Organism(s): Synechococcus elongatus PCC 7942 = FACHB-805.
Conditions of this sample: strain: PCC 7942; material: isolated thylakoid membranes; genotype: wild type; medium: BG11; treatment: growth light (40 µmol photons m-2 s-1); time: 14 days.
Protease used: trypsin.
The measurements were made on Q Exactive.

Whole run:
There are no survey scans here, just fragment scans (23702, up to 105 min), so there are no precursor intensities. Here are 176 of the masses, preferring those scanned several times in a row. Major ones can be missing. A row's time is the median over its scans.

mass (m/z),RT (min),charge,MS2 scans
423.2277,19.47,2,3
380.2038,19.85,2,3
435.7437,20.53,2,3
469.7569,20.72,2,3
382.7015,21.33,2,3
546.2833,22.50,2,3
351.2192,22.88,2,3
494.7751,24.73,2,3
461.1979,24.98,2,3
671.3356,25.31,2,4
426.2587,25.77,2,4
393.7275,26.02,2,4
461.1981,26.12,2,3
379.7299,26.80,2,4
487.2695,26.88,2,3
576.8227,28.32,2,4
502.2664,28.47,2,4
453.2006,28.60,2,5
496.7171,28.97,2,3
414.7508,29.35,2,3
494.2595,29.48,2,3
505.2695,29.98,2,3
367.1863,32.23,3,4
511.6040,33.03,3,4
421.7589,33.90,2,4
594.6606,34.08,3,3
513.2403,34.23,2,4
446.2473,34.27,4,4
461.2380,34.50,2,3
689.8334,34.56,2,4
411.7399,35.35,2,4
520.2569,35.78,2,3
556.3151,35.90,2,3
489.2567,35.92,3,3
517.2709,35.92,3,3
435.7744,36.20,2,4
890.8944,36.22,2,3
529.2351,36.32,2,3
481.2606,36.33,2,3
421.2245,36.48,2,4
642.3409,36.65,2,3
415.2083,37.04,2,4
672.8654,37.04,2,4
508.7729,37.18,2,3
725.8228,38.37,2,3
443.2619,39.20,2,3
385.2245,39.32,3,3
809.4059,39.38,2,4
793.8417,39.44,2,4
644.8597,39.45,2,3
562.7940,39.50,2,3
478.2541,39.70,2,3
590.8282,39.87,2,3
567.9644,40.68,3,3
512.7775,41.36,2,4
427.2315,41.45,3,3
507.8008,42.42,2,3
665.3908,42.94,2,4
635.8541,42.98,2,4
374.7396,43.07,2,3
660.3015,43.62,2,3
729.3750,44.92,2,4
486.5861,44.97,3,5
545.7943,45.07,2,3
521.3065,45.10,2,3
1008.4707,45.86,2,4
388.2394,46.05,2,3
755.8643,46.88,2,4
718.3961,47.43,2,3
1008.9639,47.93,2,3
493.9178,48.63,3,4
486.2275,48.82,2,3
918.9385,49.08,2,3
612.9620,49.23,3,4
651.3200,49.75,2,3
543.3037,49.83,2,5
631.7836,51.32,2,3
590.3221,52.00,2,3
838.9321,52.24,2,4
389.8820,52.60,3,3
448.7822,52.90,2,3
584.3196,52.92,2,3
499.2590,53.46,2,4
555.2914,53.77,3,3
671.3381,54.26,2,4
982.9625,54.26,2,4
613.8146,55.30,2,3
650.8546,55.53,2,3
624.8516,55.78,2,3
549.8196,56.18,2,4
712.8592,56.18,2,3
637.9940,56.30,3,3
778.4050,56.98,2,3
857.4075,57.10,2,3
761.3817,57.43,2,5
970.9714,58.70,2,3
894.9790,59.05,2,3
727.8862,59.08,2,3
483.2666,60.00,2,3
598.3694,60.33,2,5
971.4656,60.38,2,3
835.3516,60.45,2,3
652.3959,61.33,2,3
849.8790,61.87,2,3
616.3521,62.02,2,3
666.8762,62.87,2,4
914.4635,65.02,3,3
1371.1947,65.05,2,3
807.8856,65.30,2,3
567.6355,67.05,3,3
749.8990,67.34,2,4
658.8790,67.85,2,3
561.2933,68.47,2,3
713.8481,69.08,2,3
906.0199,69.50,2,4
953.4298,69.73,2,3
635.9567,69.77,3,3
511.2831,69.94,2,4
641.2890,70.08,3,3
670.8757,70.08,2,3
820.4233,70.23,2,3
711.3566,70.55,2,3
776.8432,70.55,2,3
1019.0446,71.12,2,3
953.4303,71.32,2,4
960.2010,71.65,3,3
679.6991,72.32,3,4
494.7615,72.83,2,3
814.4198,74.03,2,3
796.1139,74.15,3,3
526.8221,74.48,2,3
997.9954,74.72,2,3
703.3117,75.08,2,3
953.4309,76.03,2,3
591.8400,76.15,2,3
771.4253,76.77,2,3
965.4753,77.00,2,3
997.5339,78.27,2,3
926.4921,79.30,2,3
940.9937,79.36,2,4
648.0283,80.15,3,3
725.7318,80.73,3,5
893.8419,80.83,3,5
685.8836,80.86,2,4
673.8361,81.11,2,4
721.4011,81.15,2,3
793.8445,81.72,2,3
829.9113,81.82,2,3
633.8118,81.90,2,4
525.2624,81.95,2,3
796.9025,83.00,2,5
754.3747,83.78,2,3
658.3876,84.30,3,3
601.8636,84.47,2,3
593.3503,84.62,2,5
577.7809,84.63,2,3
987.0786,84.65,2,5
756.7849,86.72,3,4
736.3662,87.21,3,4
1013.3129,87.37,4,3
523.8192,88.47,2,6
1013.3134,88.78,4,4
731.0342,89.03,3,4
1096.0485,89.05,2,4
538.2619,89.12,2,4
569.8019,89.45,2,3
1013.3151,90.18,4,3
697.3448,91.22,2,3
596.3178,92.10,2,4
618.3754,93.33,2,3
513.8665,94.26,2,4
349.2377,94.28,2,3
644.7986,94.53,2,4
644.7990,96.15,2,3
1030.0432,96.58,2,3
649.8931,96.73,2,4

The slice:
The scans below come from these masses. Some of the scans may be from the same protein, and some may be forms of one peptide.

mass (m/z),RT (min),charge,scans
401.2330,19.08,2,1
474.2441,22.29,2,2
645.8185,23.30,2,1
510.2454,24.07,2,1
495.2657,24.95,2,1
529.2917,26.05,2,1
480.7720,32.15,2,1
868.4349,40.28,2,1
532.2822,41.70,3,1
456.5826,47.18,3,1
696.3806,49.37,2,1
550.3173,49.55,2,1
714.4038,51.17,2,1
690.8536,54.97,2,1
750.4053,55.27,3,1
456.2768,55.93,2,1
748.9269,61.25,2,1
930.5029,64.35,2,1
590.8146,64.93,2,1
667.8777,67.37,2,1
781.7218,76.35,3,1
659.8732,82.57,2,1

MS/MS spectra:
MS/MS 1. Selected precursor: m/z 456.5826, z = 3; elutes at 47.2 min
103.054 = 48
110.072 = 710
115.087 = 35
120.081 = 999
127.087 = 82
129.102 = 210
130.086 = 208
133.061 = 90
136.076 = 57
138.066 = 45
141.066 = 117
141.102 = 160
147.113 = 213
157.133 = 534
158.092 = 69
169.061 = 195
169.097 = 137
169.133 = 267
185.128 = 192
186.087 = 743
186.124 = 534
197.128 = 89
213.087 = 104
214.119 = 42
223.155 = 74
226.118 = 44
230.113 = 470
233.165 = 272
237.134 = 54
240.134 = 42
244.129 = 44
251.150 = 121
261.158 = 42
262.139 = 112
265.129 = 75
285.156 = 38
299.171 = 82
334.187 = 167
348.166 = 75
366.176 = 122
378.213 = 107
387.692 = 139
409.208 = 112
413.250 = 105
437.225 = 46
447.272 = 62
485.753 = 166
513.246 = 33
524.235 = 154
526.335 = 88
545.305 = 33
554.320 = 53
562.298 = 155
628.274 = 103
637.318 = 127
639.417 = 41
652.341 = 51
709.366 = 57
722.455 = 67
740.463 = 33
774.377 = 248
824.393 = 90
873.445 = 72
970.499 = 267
Peak identities: 110.07 -> imm. H; 120.08 -> imm. F; 129.10 -> y1-18; 130.09 -> y1-17; 147.11 -> y1; 157.13 -> a2; 158.09 -> int(AN-28); 169.13 -> int(VP-28); 185.13 -> b2; 186.09 -> int(AN); 186.12 -> int(NV-28); 197.13 -> int(VP); 214.12 -> int(NV); 223.16 -> int(HL-28); 237.13 -> int(VH); 244.13 -> y2-18; 251.15 -> int(HL); 262.14 -> y2; 285.16 -> int(ANV); 299.17 -> b3; 334.19 -> int(PVH); 366.18 -> int(HLD); 387.69 -> y6^2; 409.21 -> y3; 437.23 -> y7^2; 447.27 -> int(PVHL); 485.75 -> y8^2; 513.25 -> int(HLDF); 524.24 -> y4; 562.30 -> int(PVHLD); 637.32 -> y5; 709.37 -> int(PVHLDF); 774.38 -> y6; 873.45 -> y7; 970.50 -> y8
Possible peptides:
* LANVPVHLDFDK: near certain, 99%
From: Small ribosomal subunit protein uS4 (rpsD, Q31N52)

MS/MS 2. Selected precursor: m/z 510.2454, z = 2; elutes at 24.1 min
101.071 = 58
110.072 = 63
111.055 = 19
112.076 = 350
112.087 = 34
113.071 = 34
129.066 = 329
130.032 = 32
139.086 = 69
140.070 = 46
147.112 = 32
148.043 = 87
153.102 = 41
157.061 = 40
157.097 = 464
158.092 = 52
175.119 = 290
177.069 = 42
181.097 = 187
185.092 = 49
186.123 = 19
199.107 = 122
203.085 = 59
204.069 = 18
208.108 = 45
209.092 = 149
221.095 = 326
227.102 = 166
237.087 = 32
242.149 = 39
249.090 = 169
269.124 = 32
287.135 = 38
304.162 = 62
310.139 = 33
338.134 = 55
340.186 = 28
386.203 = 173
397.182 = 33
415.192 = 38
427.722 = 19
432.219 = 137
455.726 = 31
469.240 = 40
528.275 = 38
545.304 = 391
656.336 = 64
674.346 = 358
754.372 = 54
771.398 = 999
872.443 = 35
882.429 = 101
Peak identities: 101.07 -> imm. Q; 112.09 -> imm. R-17; 158.09 -> y1-17; 175.12 -> y1; 181.10 -> int(TP-18); 185.09 -> b2-64; 199.11 -> int(TP); 209.09 -> int(PE-18); 221.10 -> a2; 227.10 -> int(PE); 242.15 -> int(LQ); 249.09 -> b2; 287.14 -> y2-17; 304.16 -> y2; 340.19 -> int(PEL); 386.20 -> y6^2; 415.19 -> y3-17; 427.72 -> y7-18^2; 432.22 -> y3; 528.28 -> y4-17; 545.30 -> y4; 656.34 -> y5-18; 674.35 -> y5; 754.37 -> y6-17; 771.40 -> y6; 872.44 -> y7
Possible peptides:
* M(+15.99)TPELQER: near certain, 99%
From: Glutaredoxin (Synpcc7942_1145, Q31P44)

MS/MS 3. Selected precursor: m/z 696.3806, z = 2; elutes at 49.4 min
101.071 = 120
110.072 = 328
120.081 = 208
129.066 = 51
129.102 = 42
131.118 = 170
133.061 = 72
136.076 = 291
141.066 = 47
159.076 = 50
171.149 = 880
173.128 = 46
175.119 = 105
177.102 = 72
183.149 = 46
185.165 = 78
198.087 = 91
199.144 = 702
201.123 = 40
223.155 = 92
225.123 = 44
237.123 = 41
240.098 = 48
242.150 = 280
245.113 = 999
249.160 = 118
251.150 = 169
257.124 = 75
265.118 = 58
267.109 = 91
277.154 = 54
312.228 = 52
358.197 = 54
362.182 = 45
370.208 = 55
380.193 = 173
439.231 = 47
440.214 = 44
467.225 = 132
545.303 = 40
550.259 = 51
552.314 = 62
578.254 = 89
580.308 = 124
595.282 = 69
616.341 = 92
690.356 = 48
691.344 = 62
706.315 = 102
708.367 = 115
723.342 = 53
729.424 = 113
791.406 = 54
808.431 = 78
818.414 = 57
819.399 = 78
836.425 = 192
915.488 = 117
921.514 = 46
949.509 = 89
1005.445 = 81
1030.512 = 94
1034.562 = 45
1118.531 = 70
Peak identities: 101.07 -> imm. Q; 110.07 -> imm. H; 171.15 -> a2; 199.14 -> b2; 245.11 -> y2; 312.23 -> b3; 358.20 -> y3; 362.18 -> int(LEH-18); 370.21 -> int(LQQ); 380.19 -> int(LEH); 467.23 -> int(SLEH); 1034.56 -> b9
Possible peptides:
* VVLQQSLEHLPE: long shot, 30%
* another sequence or form: likely, 70%
From: Gas vesicle protein (Synpcc7942_0007, Q31SD0), if the peptide is right

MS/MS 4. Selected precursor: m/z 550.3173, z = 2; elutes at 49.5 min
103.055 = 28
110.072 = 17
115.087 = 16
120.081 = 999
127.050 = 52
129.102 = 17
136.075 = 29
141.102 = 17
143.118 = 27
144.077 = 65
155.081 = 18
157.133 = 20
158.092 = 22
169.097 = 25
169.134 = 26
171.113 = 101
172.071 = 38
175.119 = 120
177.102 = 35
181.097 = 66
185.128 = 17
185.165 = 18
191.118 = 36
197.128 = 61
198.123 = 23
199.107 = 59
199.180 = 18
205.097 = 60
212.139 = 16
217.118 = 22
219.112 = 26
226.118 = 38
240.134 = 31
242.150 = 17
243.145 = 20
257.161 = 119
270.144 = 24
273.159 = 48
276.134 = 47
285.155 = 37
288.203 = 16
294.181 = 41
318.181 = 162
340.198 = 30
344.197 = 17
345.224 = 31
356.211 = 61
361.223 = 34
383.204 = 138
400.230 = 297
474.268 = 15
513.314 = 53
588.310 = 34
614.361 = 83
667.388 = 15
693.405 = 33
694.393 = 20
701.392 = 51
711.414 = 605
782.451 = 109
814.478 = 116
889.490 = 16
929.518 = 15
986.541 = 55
Peak identities: 120.08 -> imm. F; 141.10 -> int(AP-28); 143.12 -> a2; 155.08 -> int(PG); 158.09 -> y1-17; 169.10 -> int(AP); 171.11 -> b2; 175.12 -> y1; 177.10 -> int(GF-28); 181.10 -> int(PT-18); 191.12 -> int(FA-28); 199.11 -> int(PT); 205.10 -> int(GF); 219.11 -> int(FA); 226.12 -> int(PGA); 257.16 -> y5^2; 270.14 -> int(APT); 276.13 -> int(GFA); 318.18 -> b3; 356.21 -> y7^2; 383.20 -> y4-17; 400.23 -> y4; 513.31 -> y5; 614.36 -> y6; 693.41 -> y7-18; 694.39 -> y7-17; 711.41 -> y7; 782.45 -> y8; 929.52 -> y9; 986.54 -> y10
Possible peptides:
* LGFAPTIPGAR: near certain, 99%
From: Small ribosomal subunit protein uS4 (rpsD, Q31N52)

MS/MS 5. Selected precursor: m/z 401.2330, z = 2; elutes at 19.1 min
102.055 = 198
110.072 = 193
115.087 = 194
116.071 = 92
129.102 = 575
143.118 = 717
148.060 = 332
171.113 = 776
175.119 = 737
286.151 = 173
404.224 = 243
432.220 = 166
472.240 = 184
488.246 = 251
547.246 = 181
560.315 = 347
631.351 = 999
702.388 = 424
Peak identities: 143.12 -> a2; 171.11 -> b2; 175.12 -> y1; 286.15 -> y2-17; 404.22 -> y3; 560.32 -> y5; 631.35 -> y6; 702.39 -> y7
Possible peptides:
* VAAGVTQR: very likely, 95%
From: Polyketide cyclase (Synpcc7942_1272, Q31NR7)

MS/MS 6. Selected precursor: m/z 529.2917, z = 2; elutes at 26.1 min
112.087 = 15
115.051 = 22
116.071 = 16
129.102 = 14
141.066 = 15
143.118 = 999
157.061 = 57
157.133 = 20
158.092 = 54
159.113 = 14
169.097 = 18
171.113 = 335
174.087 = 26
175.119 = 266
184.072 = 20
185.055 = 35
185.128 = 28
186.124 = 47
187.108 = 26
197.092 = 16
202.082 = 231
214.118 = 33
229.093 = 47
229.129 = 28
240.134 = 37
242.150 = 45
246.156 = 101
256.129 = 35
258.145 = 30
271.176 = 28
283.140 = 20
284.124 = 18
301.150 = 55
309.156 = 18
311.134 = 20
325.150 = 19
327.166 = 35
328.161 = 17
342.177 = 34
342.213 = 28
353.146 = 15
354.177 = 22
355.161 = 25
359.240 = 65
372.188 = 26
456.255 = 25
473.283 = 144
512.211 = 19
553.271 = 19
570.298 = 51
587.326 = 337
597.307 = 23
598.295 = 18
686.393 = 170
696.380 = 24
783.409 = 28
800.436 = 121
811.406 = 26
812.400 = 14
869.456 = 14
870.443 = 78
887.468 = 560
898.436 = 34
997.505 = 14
Peak identities: 112.09 -> imm. R-17; 143.12 -> a2; 157.13 -> int(LA-28); 158.09 -> y1-17; 159.11 -> int(VS-28); 169.10 -> int(VS-18); 171.11 -> b2; 174.09 -> int(SN-28); 175.12 -> y1; 184.07 -> int(SN-18); 185.13 -> int(LA); 186.12 -> int(NV-28); 187.11 -> int(VS); 202.08 -> int(SN); 214.12 -> int(NV); 229.09 -> int(NN); 229.13 -> y2-17; 240.13 -> b3-18; 246.16 -> y2; 258.15 -> b3; 283.14 -> int(VSN-18); 301.15 -> int(VSN); 328.16 -> int(NVN); 342.18 -> int(NNL); 342.21 -> y3-17; 354.18 -> b4-18; 355.16 -> b4-17; 359.24 -> y3; 372.19 -> b4; 456.26 -> y4-17; 473.28 -> y4; 570.30 -> y5-17; 587.33 -> y5; 686.39 -> y6; 783.41 -> y7-17; 800.44 -> y7; 869.46 -> y8-18; 870.44 -> y8-17; 887.47 -> y8
Possible peptides:
* AVSNVNNLAR: near certain, 99%
From: Outer membrane efflux protein (Synpcc7942_1761, Q31MC8)

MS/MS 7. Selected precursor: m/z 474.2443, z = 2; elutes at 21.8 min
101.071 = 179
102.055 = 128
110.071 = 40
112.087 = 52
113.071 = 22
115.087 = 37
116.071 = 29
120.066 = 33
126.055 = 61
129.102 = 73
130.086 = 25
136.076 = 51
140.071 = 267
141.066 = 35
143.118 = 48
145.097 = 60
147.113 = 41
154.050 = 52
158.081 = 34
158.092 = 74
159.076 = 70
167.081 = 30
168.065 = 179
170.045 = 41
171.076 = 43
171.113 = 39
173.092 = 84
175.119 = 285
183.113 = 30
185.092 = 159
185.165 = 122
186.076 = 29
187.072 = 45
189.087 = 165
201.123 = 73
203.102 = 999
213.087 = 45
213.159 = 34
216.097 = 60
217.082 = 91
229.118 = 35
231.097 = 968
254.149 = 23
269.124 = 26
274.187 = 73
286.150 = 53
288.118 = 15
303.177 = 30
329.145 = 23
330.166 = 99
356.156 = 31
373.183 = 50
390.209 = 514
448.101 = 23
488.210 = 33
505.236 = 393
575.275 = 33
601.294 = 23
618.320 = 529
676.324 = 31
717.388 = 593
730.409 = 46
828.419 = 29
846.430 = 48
Peak identities: 101.07 -> imm. Q; 102.06 -> imm. E; 112.09 -> imm. R-17; 158.09 -> y1-17; 175.12 -> y1; 185.17 -> int(VI-28); 201.12 -> int(EV-28); 203.10 -> a2; 213.09 -> b2-18; 213.16 -> int(VI); 216.10 -> int(SQ); 229.12 -> int(EV); 231.10 -> b2; 286.15 -> y2-17; 303.18 -> y2; 330.17 -> b3; 373.18 -> y3-17; 390.21 -> y3; 488.21 -> y4-17; 505.24 -> y4; 601.29 -> y5-17; 618.32 -> y5; 717.39 -> y6; 828.42 -> y7-18; 846.43 -> y7
Possible peptides:
* TEVIDSQR: near certain, 99%
From: Outer membrane efflux protein (Synpcc7942_1761, Q31MC8)

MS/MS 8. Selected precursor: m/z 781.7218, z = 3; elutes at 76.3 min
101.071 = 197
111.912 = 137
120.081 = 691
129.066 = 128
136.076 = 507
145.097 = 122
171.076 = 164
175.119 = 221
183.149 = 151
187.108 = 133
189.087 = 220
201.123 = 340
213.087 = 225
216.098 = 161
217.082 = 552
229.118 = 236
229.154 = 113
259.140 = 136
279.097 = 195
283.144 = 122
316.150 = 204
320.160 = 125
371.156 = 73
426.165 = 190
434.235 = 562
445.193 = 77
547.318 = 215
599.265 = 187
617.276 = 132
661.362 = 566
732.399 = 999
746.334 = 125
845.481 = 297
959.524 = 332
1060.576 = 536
Peak identities: 101.07 -> imm. Q; 120.08 -> imm. F; 136.08 -> imm. Y; 175.12 -> y1; 189.09 -> a2; 201.12 -> int(VE-28); 216.10 -> int(TN); 217.08 -> b2; 229.12 -> int(VE); 259.14 -> y2-17; 279.10 -> int(YD); 316.15 -> b3; 320.16 -> int(TAF); 426.17 -> int(FYD); 434.24 -> y4; 445.19 -> b4; 547.32 -> y5; 599.27 -> b6-18; 617.28 -> b6; 661.36 -> y6; 732.40 -> y7; 746.33 -> b7-18; 845.48 -> y8; 959.52 -> y9; 1060.58 -> y10
Possible peptides:
* TDVETAFYDLQTNLANIGTTR: near certain, 99%
From: Outer membrane efflux protein (Synpcc7942_1761, Q31MC8)

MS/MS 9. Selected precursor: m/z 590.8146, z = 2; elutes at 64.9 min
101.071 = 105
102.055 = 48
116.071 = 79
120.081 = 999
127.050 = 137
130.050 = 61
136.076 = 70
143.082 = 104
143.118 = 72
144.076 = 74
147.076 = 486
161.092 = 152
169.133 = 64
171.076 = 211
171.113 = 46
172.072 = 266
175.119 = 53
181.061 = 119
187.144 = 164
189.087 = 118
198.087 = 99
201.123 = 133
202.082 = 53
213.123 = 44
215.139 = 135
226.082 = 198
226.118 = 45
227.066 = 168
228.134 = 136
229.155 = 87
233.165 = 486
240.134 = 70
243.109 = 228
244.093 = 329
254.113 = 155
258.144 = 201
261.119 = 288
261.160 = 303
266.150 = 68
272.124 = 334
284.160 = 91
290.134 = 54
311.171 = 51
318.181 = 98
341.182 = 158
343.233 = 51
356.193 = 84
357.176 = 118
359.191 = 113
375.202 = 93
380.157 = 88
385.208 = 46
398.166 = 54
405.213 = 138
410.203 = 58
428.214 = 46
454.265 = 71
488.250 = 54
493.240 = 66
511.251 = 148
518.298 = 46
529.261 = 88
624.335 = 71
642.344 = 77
Peak identities: none made
Possible peptides: no peptide assigned

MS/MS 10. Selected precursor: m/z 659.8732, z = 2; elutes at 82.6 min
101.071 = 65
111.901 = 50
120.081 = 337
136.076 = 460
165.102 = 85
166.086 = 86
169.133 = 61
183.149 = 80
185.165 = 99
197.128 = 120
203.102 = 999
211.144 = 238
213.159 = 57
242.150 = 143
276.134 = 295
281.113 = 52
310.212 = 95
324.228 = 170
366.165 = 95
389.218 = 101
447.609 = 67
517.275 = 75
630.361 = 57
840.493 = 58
Peak identities: 101.07 -> imm. Q; 120.08 -> imm. F; 136.08 -> imm. Y; 183.15 -> int(IP-28); 203.10 -> y2; 211.14 -> int(IP); 242.15 -> int(QI); 276.13 -> b2; 324.23 -> int(IPL); 366.17 -> y3; 389.22 -> b3; 517.28 -> b4; 630.36 -> b5; 840.49 -> b7
Possible peptides:
* FQIQIPLIYPS: near certain, 99%
From: Polyketide cyclase (Synpcc7942_1272, Q31NR7)

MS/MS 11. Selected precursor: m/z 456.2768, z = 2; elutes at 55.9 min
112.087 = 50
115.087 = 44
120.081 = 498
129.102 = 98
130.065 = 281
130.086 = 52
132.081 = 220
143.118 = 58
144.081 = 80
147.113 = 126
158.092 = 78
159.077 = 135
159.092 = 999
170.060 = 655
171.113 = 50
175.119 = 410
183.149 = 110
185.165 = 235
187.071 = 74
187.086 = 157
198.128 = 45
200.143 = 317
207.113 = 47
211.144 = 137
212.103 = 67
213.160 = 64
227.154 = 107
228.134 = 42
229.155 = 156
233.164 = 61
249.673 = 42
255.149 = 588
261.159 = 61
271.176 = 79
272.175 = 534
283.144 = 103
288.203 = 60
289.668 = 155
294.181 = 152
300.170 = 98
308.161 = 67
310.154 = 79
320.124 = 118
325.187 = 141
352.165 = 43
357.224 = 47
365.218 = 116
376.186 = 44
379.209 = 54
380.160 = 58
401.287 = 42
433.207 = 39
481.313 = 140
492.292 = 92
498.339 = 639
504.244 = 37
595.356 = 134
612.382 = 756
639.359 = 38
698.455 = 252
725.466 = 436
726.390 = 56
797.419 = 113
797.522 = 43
Peak identities: 112.09 -> imm. R-17; 158.09 -> y1-17; 159.09 -> imm. W; 175.12 -> y1; 183.15 -> int(PL-28); 211.14 -> int(PL); 212.10 -> int(NP); 228.13 -> int(LN); 249.67 -> y4^2; 271.18 -> y2-17; 272.18 -> a2; 288.20 -> y2; 300.17 -> b2; 325.19 -> int(LNP); 401.29 -> y3; 481.31 -> y4-17; 498.34 -> y4; 595.36 -> y5-17; 612.38 -> y5; 725.47 -> y6
Possible peptides:
* WLNPLLR: near certain, 99%
From: Polyketide cyclase (Synpcc7942_1272, Q31NR7)

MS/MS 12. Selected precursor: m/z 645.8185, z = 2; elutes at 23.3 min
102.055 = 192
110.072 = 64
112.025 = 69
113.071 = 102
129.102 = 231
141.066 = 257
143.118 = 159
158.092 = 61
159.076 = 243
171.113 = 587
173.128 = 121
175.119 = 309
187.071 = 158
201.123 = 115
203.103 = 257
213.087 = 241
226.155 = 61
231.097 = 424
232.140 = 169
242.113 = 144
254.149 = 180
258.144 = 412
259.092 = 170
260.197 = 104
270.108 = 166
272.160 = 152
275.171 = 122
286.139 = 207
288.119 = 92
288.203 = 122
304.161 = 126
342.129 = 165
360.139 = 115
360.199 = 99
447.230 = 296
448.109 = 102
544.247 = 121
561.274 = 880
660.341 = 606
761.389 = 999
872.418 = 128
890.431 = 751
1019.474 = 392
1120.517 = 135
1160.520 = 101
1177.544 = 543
Peak identities: 102.06 -> imm. E; 141.07 -> int(GT-18); 143.12 -> a2; 158.09 -> y1-17; 159.08 -> int(GT); 171.11 -> b2; 173.13 -> int(TV-28); 175.12 -> y1; 201.12 -> int(TV); 203.10 -> int(TE-28); 213.09 -> int(TE-18); 231.10 -> int(TE); 232.14 -> y2; 254.15 -> b3-18; 259.09 -> int(EE); 270.11 -> int(GTE-18); 272.16 -> b3; 288.12 -> int(GTE); 342.13 -> int(TEE-18); 360.14 -> int(TEE); 360.20 -> y3; 447.23 -> y4; 544.25 -> y5-17; 561.27 -> y5; 660.34 -> y6; 761.39 -> y7; 872.42 -> y8-18; 890.43 -> y8; 1019.47 -> y9; 1120.52 -> y10; 1160.52 -> y11-17; 1177.54 -> y11
Possible peptides:
* IGTEETVNSQGR: near certain, 99%
From: Phosphate ABC transporter permease (Synpcc7942_2135, Q31LA4)

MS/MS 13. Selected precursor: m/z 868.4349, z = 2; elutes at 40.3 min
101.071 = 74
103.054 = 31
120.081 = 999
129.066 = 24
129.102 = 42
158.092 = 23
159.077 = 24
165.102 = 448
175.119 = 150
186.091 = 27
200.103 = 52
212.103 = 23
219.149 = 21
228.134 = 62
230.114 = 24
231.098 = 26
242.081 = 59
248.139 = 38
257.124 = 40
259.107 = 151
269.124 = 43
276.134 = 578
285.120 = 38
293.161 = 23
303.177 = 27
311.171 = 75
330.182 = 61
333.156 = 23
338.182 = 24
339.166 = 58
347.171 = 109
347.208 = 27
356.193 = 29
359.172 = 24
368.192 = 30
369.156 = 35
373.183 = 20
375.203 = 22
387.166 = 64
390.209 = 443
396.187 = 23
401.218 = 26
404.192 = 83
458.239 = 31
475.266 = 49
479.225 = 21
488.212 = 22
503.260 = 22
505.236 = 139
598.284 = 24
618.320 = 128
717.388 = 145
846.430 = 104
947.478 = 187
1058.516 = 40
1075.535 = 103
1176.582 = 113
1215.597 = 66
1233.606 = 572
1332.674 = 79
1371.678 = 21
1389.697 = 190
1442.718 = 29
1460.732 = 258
Relative to scan 7, this peptide measures about 788.38 Da heavier. Shared peaks include scan 7's y1, y2, y3, y4, y5, y6 and y7.
Peak identities: 101.07 -> imm. Q; 120.08 -> imm. F; 129.07 -> int(AG); 158.09 -> y1-17; 159.08 -> int(GT); 175.12 -> y1; 200.10 -> int(QA); 212.10 -> int(TQ-18); 228.13 -> int(AGV); 230.11 -> int(TQ); 231.10 -> int(TE); 248.14 -> a2; 257.12 -> int(QAG); 259.11 -> b2-17; 276.13 -> b2; 303.18 -> y2; 347.17 -> b3; 356.19 -> int(QAGV); 373.18 -> y3-17; 387.17 -> b4-17; 390.21 -> y3; 404.19 -> b4; 475.27 -> a5; 488.21 -> y4-17; 503.26 -> b5; 505.24 -> y4; 618.32 -> y5; 717.39 -> y6; 846.43 -> y7; 947.48 -> y8; 1058.52 -> y9-17; 1075.54 -> y9; 1176.58 -> y10; 1215.60 -> y11-18; 1233.61 -> y11; 1332.67 -> y12; 1371.68 -> y13-18; 1389.70 -> y13; 1442.72 -> y14-18; 1460.73 -> y14
Possible peptides:
* FQAGVGTQTEVIDSQR: near certain, 99%
From: Outer membrane efflux protein (Synpcc7942_1761, Q31MC8)

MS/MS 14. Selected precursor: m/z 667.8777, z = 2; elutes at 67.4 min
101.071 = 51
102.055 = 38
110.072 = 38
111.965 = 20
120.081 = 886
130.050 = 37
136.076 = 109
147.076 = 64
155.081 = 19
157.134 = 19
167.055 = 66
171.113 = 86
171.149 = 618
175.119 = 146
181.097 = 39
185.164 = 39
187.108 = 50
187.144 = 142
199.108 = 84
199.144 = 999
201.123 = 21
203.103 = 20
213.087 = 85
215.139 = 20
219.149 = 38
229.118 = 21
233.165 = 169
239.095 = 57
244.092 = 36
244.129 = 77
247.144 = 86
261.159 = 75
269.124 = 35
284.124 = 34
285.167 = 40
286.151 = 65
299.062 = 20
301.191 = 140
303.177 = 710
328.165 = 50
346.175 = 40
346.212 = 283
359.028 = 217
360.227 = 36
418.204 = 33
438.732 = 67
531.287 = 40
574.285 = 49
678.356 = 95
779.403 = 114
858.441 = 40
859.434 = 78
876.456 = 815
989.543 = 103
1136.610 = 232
Peak identities: 101.07 -> imm. Q; 120.08 -> imm. F; 171.11 -> int(PT-28); 171.15 -> a2; 175.12 -> y1; 181.10 -> int(PT-18); 199.11 -> int(PT); 199.14 -> b2; 201.12 -> int(LD-28); 219.15 -> int(VF-28); 229.12 -> int(LD); 233.17 -> int(FL-28); 244.09 -> int(DQ); 247.14 -> int(VF); 261.16 -> int(FL); 285.17 -> y2-18; 286.15 -> y2-17; 303.18 -> y2; 328.17 -> int(PTF-18); 346.18 -> int(PTF); 346.21 -> b3; 360.23 -> int(VFL); 418.20 -> y3; 438.73 -> y7^2; 531.29 -> y4; 574.29 -> int(PTFLD); 678.36 -> y5; 779.40 -> y6; 858.44 -> y7-18; 859.43 -> y7-17; 876.46 -> y7; 989.54 -> y8; 1136.61 -> y9
Possible peptides:
* VVFLPTFLDQR: near certain, 99%
From: Phosphorylase kinase alpha subunit (Synpcc7942_1650, Q31MN9)

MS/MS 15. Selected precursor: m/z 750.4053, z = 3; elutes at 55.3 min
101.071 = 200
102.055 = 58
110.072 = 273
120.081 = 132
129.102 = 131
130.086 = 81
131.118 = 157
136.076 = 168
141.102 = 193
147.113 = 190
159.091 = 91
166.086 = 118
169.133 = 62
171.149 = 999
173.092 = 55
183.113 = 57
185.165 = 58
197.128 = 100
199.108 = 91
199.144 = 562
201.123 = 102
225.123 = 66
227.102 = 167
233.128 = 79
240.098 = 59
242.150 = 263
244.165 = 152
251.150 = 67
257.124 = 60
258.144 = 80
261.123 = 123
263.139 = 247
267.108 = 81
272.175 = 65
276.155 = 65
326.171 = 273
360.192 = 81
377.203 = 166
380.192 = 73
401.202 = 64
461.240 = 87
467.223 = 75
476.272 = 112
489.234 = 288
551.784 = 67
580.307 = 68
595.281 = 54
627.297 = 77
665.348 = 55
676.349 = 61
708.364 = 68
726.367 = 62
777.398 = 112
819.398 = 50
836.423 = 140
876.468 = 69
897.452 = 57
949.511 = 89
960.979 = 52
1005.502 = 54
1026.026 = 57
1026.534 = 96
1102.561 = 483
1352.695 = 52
Peak identities: 101.07 -> imm. Q; 102.06 -> imm. E; 110.07 -> imm. H; 129.10 -> y1-18; 130.09 -> y1-17; 147.11 -> y1; 171.15 -> a2; 173.09 -> int(TA); 183.11 -> int(SL-18); 199.11 -> int(PE-28); 199.14 -> b2; 201.12 -> int(SL); 227.10 -> int(PE); 242.15 -> int(LQ); 251.15 -> int(HL); 257.12 -> int(QQ); 258.14 -> y2-18; 267.11 -> int(EH); 276.16 -> y2; 326.17 -> int(PEV); 377.20 -> y3; 380.19 -> int(LEH); 401.20 -> int(EVTA); 467.22 -> int(SLEH); 476.27 -> y4; 551.78 -> y10^2; 627.30 -> int(PEVTAE); 676.35 -> y6; 777.40 -> y7; 876.47 -> y8; 960.98 -> y17-17^2; 1005.50 -> y9; 1026.03 -> y18^2; 1026.53 -> y18^2 13C; 1102.56 -> y10; 1352.70 -> y12
Possible peptides:
* VVLQQSLEHLPEVTAEVTEK: near certain, 99%
From: Gas vesicle protein (Synpcc7942_0007, Q31SD0)

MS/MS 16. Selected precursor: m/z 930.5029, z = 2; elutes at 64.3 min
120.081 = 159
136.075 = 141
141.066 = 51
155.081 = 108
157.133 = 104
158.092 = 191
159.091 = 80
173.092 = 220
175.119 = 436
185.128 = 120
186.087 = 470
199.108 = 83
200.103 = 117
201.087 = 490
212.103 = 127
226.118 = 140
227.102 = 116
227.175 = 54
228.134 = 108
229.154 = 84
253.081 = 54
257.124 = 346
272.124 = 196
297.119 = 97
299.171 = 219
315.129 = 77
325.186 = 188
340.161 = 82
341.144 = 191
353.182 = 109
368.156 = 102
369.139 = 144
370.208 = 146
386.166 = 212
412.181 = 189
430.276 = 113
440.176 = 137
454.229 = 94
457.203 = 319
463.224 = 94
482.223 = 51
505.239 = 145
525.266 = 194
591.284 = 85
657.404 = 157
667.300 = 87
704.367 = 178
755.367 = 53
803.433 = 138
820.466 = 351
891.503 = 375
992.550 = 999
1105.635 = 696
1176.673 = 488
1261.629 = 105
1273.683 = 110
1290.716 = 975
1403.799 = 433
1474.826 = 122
Peak identities: 136.08 -> imm. Y; 157.13 -> int(AL-28); 158.09 -> y1-17; 173.09 -> a2; 175.12 -> y1; 185.13 -> int(AL); 186.09 -> int(AN); 201.09 -> b2; 228.13 -> int(LN); 257.12 -> int(ANA); 272.12 -> b3; 297.12 -> int(EAN-18); 299.17 -> int(NAL); 315.13 -> int(EAN); 368.16 -> b4-18; 369.14 -> b4-17; 370.21 -> int(ANAL); 386.17 -> b4; 430.28 -> y4; 440.18 -> b5-17; 457.20 -> b5; 657.40 -> y6; 667.30 -> b7-17; 755.37 -> b8; 803.43 -> y7-17; 820.47 -> y7; 891.50 -> y8; 992.55 -> y9; 1105.64 -> y10; 1176.67 -> y11; 1273.68 -> y12-17; 1290.72 -> y12; 1403.80 -> y13; 1474.83 -> y14
Possible peptides:
* AEANALNAITAYNLALAR: near certain, 99%
From: Outer membrane efflux protein (Synpcc7942_1761, Q31MC8)

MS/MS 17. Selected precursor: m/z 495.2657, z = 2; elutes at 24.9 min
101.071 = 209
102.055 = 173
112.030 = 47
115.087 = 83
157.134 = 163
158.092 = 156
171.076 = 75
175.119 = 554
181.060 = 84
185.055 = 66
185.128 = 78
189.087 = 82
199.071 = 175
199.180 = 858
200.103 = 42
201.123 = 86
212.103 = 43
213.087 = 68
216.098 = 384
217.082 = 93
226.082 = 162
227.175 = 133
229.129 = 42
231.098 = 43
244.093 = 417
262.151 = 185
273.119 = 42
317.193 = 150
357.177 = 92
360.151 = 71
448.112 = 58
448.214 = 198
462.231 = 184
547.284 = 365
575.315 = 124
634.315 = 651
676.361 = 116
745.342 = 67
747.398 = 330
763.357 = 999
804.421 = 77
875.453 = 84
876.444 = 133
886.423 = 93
Peak identities: 102.06 -> imm. E; 158.09 -> y1-17; 175.12 -> y1; 189.09 -> int(SE-28); 199.07 -> int(SE-18); 199.18 -> a2; 201.12 -> int(IS); 213.09 -> int(ET-18); 217.08 -> int(SE); 227.18 -> b2; 229.13 -> y2-17; 231.10 -> int(ET); 317.19 -> y3; 547.28 -> y5; 745.34 -> y7-18; 763.36 -> y7; 876.44 -> y8
Possible peptides:
* LISETEAAR: likely, 80%
* another sequence or form: long shot, 20%
From: Phosphate ABC transporter permease (Synpcc7942_2135, Q31LA4), if the peptide is right
Probably mixed in: IAQTIAESR, charge 2, m/z 494.78; its peaks: 185.13 -> b2; 262.15 -> y2; 462.23 -> y4; 575.32 -> y5; 676.36 -> y6; 804.42 -> y7; 875.45 -> y8

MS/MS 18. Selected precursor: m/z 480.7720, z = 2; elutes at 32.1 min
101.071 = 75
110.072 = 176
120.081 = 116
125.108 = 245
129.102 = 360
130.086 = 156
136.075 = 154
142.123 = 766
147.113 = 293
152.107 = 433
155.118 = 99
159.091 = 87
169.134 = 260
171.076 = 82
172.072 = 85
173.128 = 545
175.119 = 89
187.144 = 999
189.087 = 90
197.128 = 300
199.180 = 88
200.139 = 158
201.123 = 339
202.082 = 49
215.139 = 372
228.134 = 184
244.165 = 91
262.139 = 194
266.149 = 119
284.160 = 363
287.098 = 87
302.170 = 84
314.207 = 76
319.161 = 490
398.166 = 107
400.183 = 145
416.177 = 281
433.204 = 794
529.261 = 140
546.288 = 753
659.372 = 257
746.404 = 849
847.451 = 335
Peak identities: 129.10 -> y1-18; 130.09 -> y1-17; 147.11 -> y1; 171.08 -> int(TS-18); 172.07 -> int(NG); 173.13 -> int(SI-28); 187.14 -> a2; 189.09 -> int(TS); 197.13 -> b2-18; 200.14 -> int(IN-28); 201.12 -> int(SI); 215.14 -> b2; 228.13 -> int(IN); 262.14 -> y2; 284.16 -> b3-18; 287.10 -> int(NGD); 302.17 -> b3; 314.21 -> int(SII); 319.16 -> y3; 400.18 -> int(INGD); 416.18 -> y4-17; 433.20 -> y4; 529.26 -> y5-17; 546.29 -> y5; 659.37 -> y6; 746.40 -> y7; 847.45 -> y8
Possible peptides:
* LTSIINGDK: near certain, 99%
From: Glutaredoxin (Synpcc7942_1145, Q31P44)

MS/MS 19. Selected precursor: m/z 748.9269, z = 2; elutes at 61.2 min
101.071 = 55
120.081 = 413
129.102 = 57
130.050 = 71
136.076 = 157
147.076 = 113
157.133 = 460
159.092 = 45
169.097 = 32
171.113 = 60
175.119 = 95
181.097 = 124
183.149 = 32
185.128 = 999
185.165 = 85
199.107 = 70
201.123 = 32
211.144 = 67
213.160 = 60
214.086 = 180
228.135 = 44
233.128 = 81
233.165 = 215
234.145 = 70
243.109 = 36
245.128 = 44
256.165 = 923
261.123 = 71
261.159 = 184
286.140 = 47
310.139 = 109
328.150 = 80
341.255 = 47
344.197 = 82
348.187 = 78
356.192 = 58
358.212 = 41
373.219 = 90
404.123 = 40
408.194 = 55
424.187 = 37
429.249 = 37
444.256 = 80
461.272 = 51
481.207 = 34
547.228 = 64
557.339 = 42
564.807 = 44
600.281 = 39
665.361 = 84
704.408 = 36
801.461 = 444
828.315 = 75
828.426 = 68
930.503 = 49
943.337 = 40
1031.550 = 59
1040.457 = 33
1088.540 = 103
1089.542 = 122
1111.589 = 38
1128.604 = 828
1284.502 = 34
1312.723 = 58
Peak identities: 120.08 -> imm. F; 157.13 -> a2; 169.10 -> int(AP); 171.11 -> int(PT-28); 175.12 -> y1; 181.10 -> int(PT-18); 183.15 -> int(LP-28); 185.13 -> b2; 199.11 -> int(PT); 211.14 -> int(LP); 245.13 -> int(PF); 256.17 -> b3; 310.14 -> int(PTE-18); 328.15 -> int(PTE); 356.19 -> y3-17; 358.21 -> int(PFL); 373.22 -> y3; 429.25 -> int(PFLA); 444.26 -> y4; 557.34 -> y5; 564.81 -> y10^2; 704.41 -> y6; 801.46 -> y7; 930.50 -> y8; 1031.55 -> y9; 1128.60 -> y10; 1312.72 -> y12
Possible peptides:
* AIALPTEPFLAPTR: near certain, 99%
From: YggT family protein (Synpcc7942_2017, Q31LM2)
Probably mixed in: IFM(+15.99)PYYGFLNSK, charge 2, m/z 748.37; its peaks: 234.15 -> y2; 261.16 -> b2; 348.19 -> y3; 408.19 -> b3; 461.27 -> y4; 665.36 -> y6; 828.43 -> y7; 1088.54 -> y9

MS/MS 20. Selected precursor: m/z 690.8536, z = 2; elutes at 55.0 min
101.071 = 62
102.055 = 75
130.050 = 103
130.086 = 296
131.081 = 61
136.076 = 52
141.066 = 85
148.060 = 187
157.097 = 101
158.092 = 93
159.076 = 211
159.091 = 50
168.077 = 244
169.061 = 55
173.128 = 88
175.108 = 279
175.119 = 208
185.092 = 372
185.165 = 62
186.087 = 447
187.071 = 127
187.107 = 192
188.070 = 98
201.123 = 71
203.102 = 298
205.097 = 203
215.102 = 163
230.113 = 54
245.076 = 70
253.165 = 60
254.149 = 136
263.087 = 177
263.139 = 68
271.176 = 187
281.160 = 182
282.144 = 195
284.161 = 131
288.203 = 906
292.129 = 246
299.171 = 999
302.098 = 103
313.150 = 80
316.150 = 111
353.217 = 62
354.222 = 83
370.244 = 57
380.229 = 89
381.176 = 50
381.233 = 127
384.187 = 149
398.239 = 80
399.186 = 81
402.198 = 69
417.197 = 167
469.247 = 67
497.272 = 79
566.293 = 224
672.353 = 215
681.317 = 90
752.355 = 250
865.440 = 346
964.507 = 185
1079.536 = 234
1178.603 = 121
Peak identities: 136.08 -> imm. Y; 158.09 -> y1-17; 175.11 -> a2; 175.12 -> y1; 185.09 -> b2-18; 203.10 -> b2; 271.18 -> y2-17; 284.16 -> b3-18; 288.20 -> y2; 316.15 -> int(TVD); 399.19 -> b4-18; 417.20 -> b4; 566.29 -> y4; 681.32 -> y5; 752.36 -> y6; 865.44 -> y7; 964.51 -> y8; 1079.54 -> y9; 1178.60 -> y10
Possible peptides:
* TTVDVLADYDIR: near certain, 99%
From: Glutaredoxin (Synpcc7942_1145, Q31P44)

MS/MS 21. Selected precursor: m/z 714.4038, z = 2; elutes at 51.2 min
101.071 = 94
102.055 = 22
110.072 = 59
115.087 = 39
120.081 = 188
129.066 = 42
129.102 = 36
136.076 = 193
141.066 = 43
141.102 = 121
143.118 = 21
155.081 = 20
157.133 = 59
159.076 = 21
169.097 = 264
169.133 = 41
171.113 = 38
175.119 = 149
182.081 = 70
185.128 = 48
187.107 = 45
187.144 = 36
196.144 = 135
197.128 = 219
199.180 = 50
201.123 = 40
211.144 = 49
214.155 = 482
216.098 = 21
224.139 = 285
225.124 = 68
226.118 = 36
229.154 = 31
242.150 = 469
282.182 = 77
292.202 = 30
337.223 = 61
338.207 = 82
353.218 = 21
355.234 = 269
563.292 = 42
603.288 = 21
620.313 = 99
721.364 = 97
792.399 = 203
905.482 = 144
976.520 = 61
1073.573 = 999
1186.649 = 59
Peak identities: 101.07 -> a1; 136.08 -> imm. Y; 141.07 -> int(TG-18); 141.10 -> int(PA-28); 155.08 -> int(GP); 157.13 -> int(AI-28); 159.08 -> int(TG); 169.10 -> int(PA); 175.12 -> y1; 185.13 -> int(AI); 211.14 -> int(IP); 214.16 -> a2; 224.14 -> b2-18; 225.12 -> b2-17; 226.12 -> int(PQ); 242.15 -> b2; 282.18 -> int(IPA); 337.22 -> b3-18; 338.21 -> b3-17; 353.22 -> int(PAIA); 355.23 -> b3; 563.29 -> y4; 603.29 -> y5-17; 620.31 -> y5; 721.36 -> y6; 792.40 -> y7; 905.48 -> y8; 976.52 -> y9; 1073.57 -> y10; 1186.65 -> y11
Possible peptides:
* QLIPAIATGPQYR: near certain, 99%
From: Phosphate ABC transporter permease (Synpcc7942_2135, Q31LA4)

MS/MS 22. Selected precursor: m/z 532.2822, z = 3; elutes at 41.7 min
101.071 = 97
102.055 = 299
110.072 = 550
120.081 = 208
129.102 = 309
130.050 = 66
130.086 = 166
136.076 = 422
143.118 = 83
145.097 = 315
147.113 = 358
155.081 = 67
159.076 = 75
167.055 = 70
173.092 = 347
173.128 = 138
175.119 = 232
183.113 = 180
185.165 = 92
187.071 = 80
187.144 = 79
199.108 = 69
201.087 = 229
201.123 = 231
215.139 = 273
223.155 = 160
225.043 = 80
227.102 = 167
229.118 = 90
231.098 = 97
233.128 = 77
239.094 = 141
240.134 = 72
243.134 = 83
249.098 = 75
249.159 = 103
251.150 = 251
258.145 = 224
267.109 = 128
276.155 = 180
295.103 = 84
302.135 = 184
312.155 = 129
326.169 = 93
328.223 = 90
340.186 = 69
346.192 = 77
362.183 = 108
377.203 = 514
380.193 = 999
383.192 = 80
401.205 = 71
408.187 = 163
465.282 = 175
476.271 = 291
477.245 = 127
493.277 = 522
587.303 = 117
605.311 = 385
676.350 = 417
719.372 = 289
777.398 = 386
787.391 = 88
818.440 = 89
Compared with scan 15, this peptide measures about 654.37 Da lighter. Shared peaks include scan 15's y1, y2, y3, y4, y6 and y7.
Peak identities: 102.06 -> imm. E; 110.07 -> imm. H; 129.10 -> y1-18; 130.09 -> y1-17; 145.10 -> int(TA-28); 147.11 -> y1; 155.08 -> int(TA-18); 173.09 -> int(TA); 173.13 -> int(VT-28); 183.11 -> int(VT-18); 199.11 -> int(PE-28); 201.09 -> int(AE); 201.12 -> int(VT); 215.14 -> a2; 223.16 -> int(HL-28); 227.10 -> int(PE); 229.12 -> int(EV); 231.10 -> int(TE); 243.13 -> b2; 249.10 -> int(EH-18); 251.15 -> int(HL); 258.15 -> y2-18; 267.11 -> int(EH); 276.16 -> y2; 302.14 -> int(TAE); 326.17 -> int(PEV); 340.19 -> int(LPE); 362.18 -> b3-18; 377.20 -> y3; 380.19 -> b3; 401.21 -> int(EVTA); 465.28 -> a4; 476.27 -> y4; 477.25 -> int(EHLP); 493.28 -> b4; 587.30 -> y5-18; 605.31 -> y5; 676.35 -> y6; 719.37 -> b6; 777.40 -> y7; 818.44 -> b7
Possible peptides:
* LEHLPEVTAEVTEK: near certain, 99%
From: Gas vesicle protein (Synpcc7942_0007, Q31SD0)

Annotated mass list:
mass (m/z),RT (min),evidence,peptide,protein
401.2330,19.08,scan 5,VAAGVTQR,Polyketide cyclase (Q31NR7)
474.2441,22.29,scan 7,TEVIDSQR,Outer membrane efflux protein (Q31MC8)
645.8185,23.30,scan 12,IGTEETVNSQGR,Phosphate ABC transporter permease (Q31LA4)
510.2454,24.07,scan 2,M(+15.99)TPELQER,Glutaredoxin (Q31P44)
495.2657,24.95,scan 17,LISETEAAR (uncertain),"Phosphate ABC transporter permease (Q31LA4), if the peptide is right"
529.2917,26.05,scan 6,AVSNVNNLAR,Outer membrane efflux protein (Q31MC8)
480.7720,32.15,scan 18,LTSIINGDK,Glutaredoxin (Q31P44)
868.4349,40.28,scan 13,FQAGVGTQTEVIDSQR,Outer membrane efflux protein (Q31MC8)
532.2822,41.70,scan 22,LEHLPEVTAEVTEK,Gas vesicle protein (Q31SD0)
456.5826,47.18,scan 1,LANVPVHLDFDK,rpsD
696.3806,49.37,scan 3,VVLQQSLEHLPE (only a guess),"Gas vesicle protein (Q31SD0), if the peptide is right"
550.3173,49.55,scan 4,LGFAPTIPGAR,rpsD
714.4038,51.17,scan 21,QLIPAIATGPQYR,Phosphate ABC transporter permease (Q31LA4)
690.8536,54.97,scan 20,TTVDVLADYDIR,Glutaredoxin (Q31P44)
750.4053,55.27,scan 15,VVLQQSLEHLPEVTAEVTEK,Gas vesicle protein (Q31SD0)
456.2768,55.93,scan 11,WLNPLLR,Polyketide cyclase (Q31NR7)
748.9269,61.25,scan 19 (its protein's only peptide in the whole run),AIALPTEPFLAPTR,YggT family protein (Q31LM2) (rests on one peptide)
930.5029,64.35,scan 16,AEANALNAITAYNLALAR,Outer membrane efflux protein (Q31MC8)
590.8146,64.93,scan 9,unknown,-
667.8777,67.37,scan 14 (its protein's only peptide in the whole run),VVFLPTFLDQR,Phosphorylase kinase alpha subunit (Q31MN9) (rests on one peptide)
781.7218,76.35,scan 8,TDVETAFYDLQTNLANIGTTR,Outer membrane efflux protein (Q31MC8)
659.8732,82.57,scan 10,FQIQIPLIYPS,Polyketide cyclase (Q31NR7)

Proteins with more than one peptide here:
- Scans 1 and 4: 2 peptides of Small ribosomal subunit protein uS4 (rpsD, Q31N52). These scans cover residues 99-109 and 158-169 of its 202 residues.
- Scans 2, 18 and 20: 3 peptides of Glutaredoxin (Synpcc7942_1145, Q31P44). These scans cover residues 2-18 and 50-61 of its 108 residues.
- Scans 5, 10 and 11: 3 peptides of Polyketide cyclase (Synpcc7942_1272, Q31NR7). These scans cover residues 32-38, 55-65 and 123-130 of its 175 residues.
- Scans 6, 7, 8, 13 and 16: 5 peptides of Outer membrane efflux protein (Synpcc7942_1761, Q31MC8). These scans cover residues 486-506, 523-538, 543-560 and 564-573 of its 576 residues.
- Scans 12 and 21: 2 peptides of Phosphate ABC transporter permease (Synpcc7942_2135, Q31LA4). These scans cover residues 12-24 and 110-121 of its 227 residues. Scan 17 may belong here too.
- Scans 15 and 22: 2 peptides of Gas vesicle protein (Synpcc7942_0007, Q31SD0). These scans cover residues 36-55 of its 116 residues. Scan 3 may belong here too.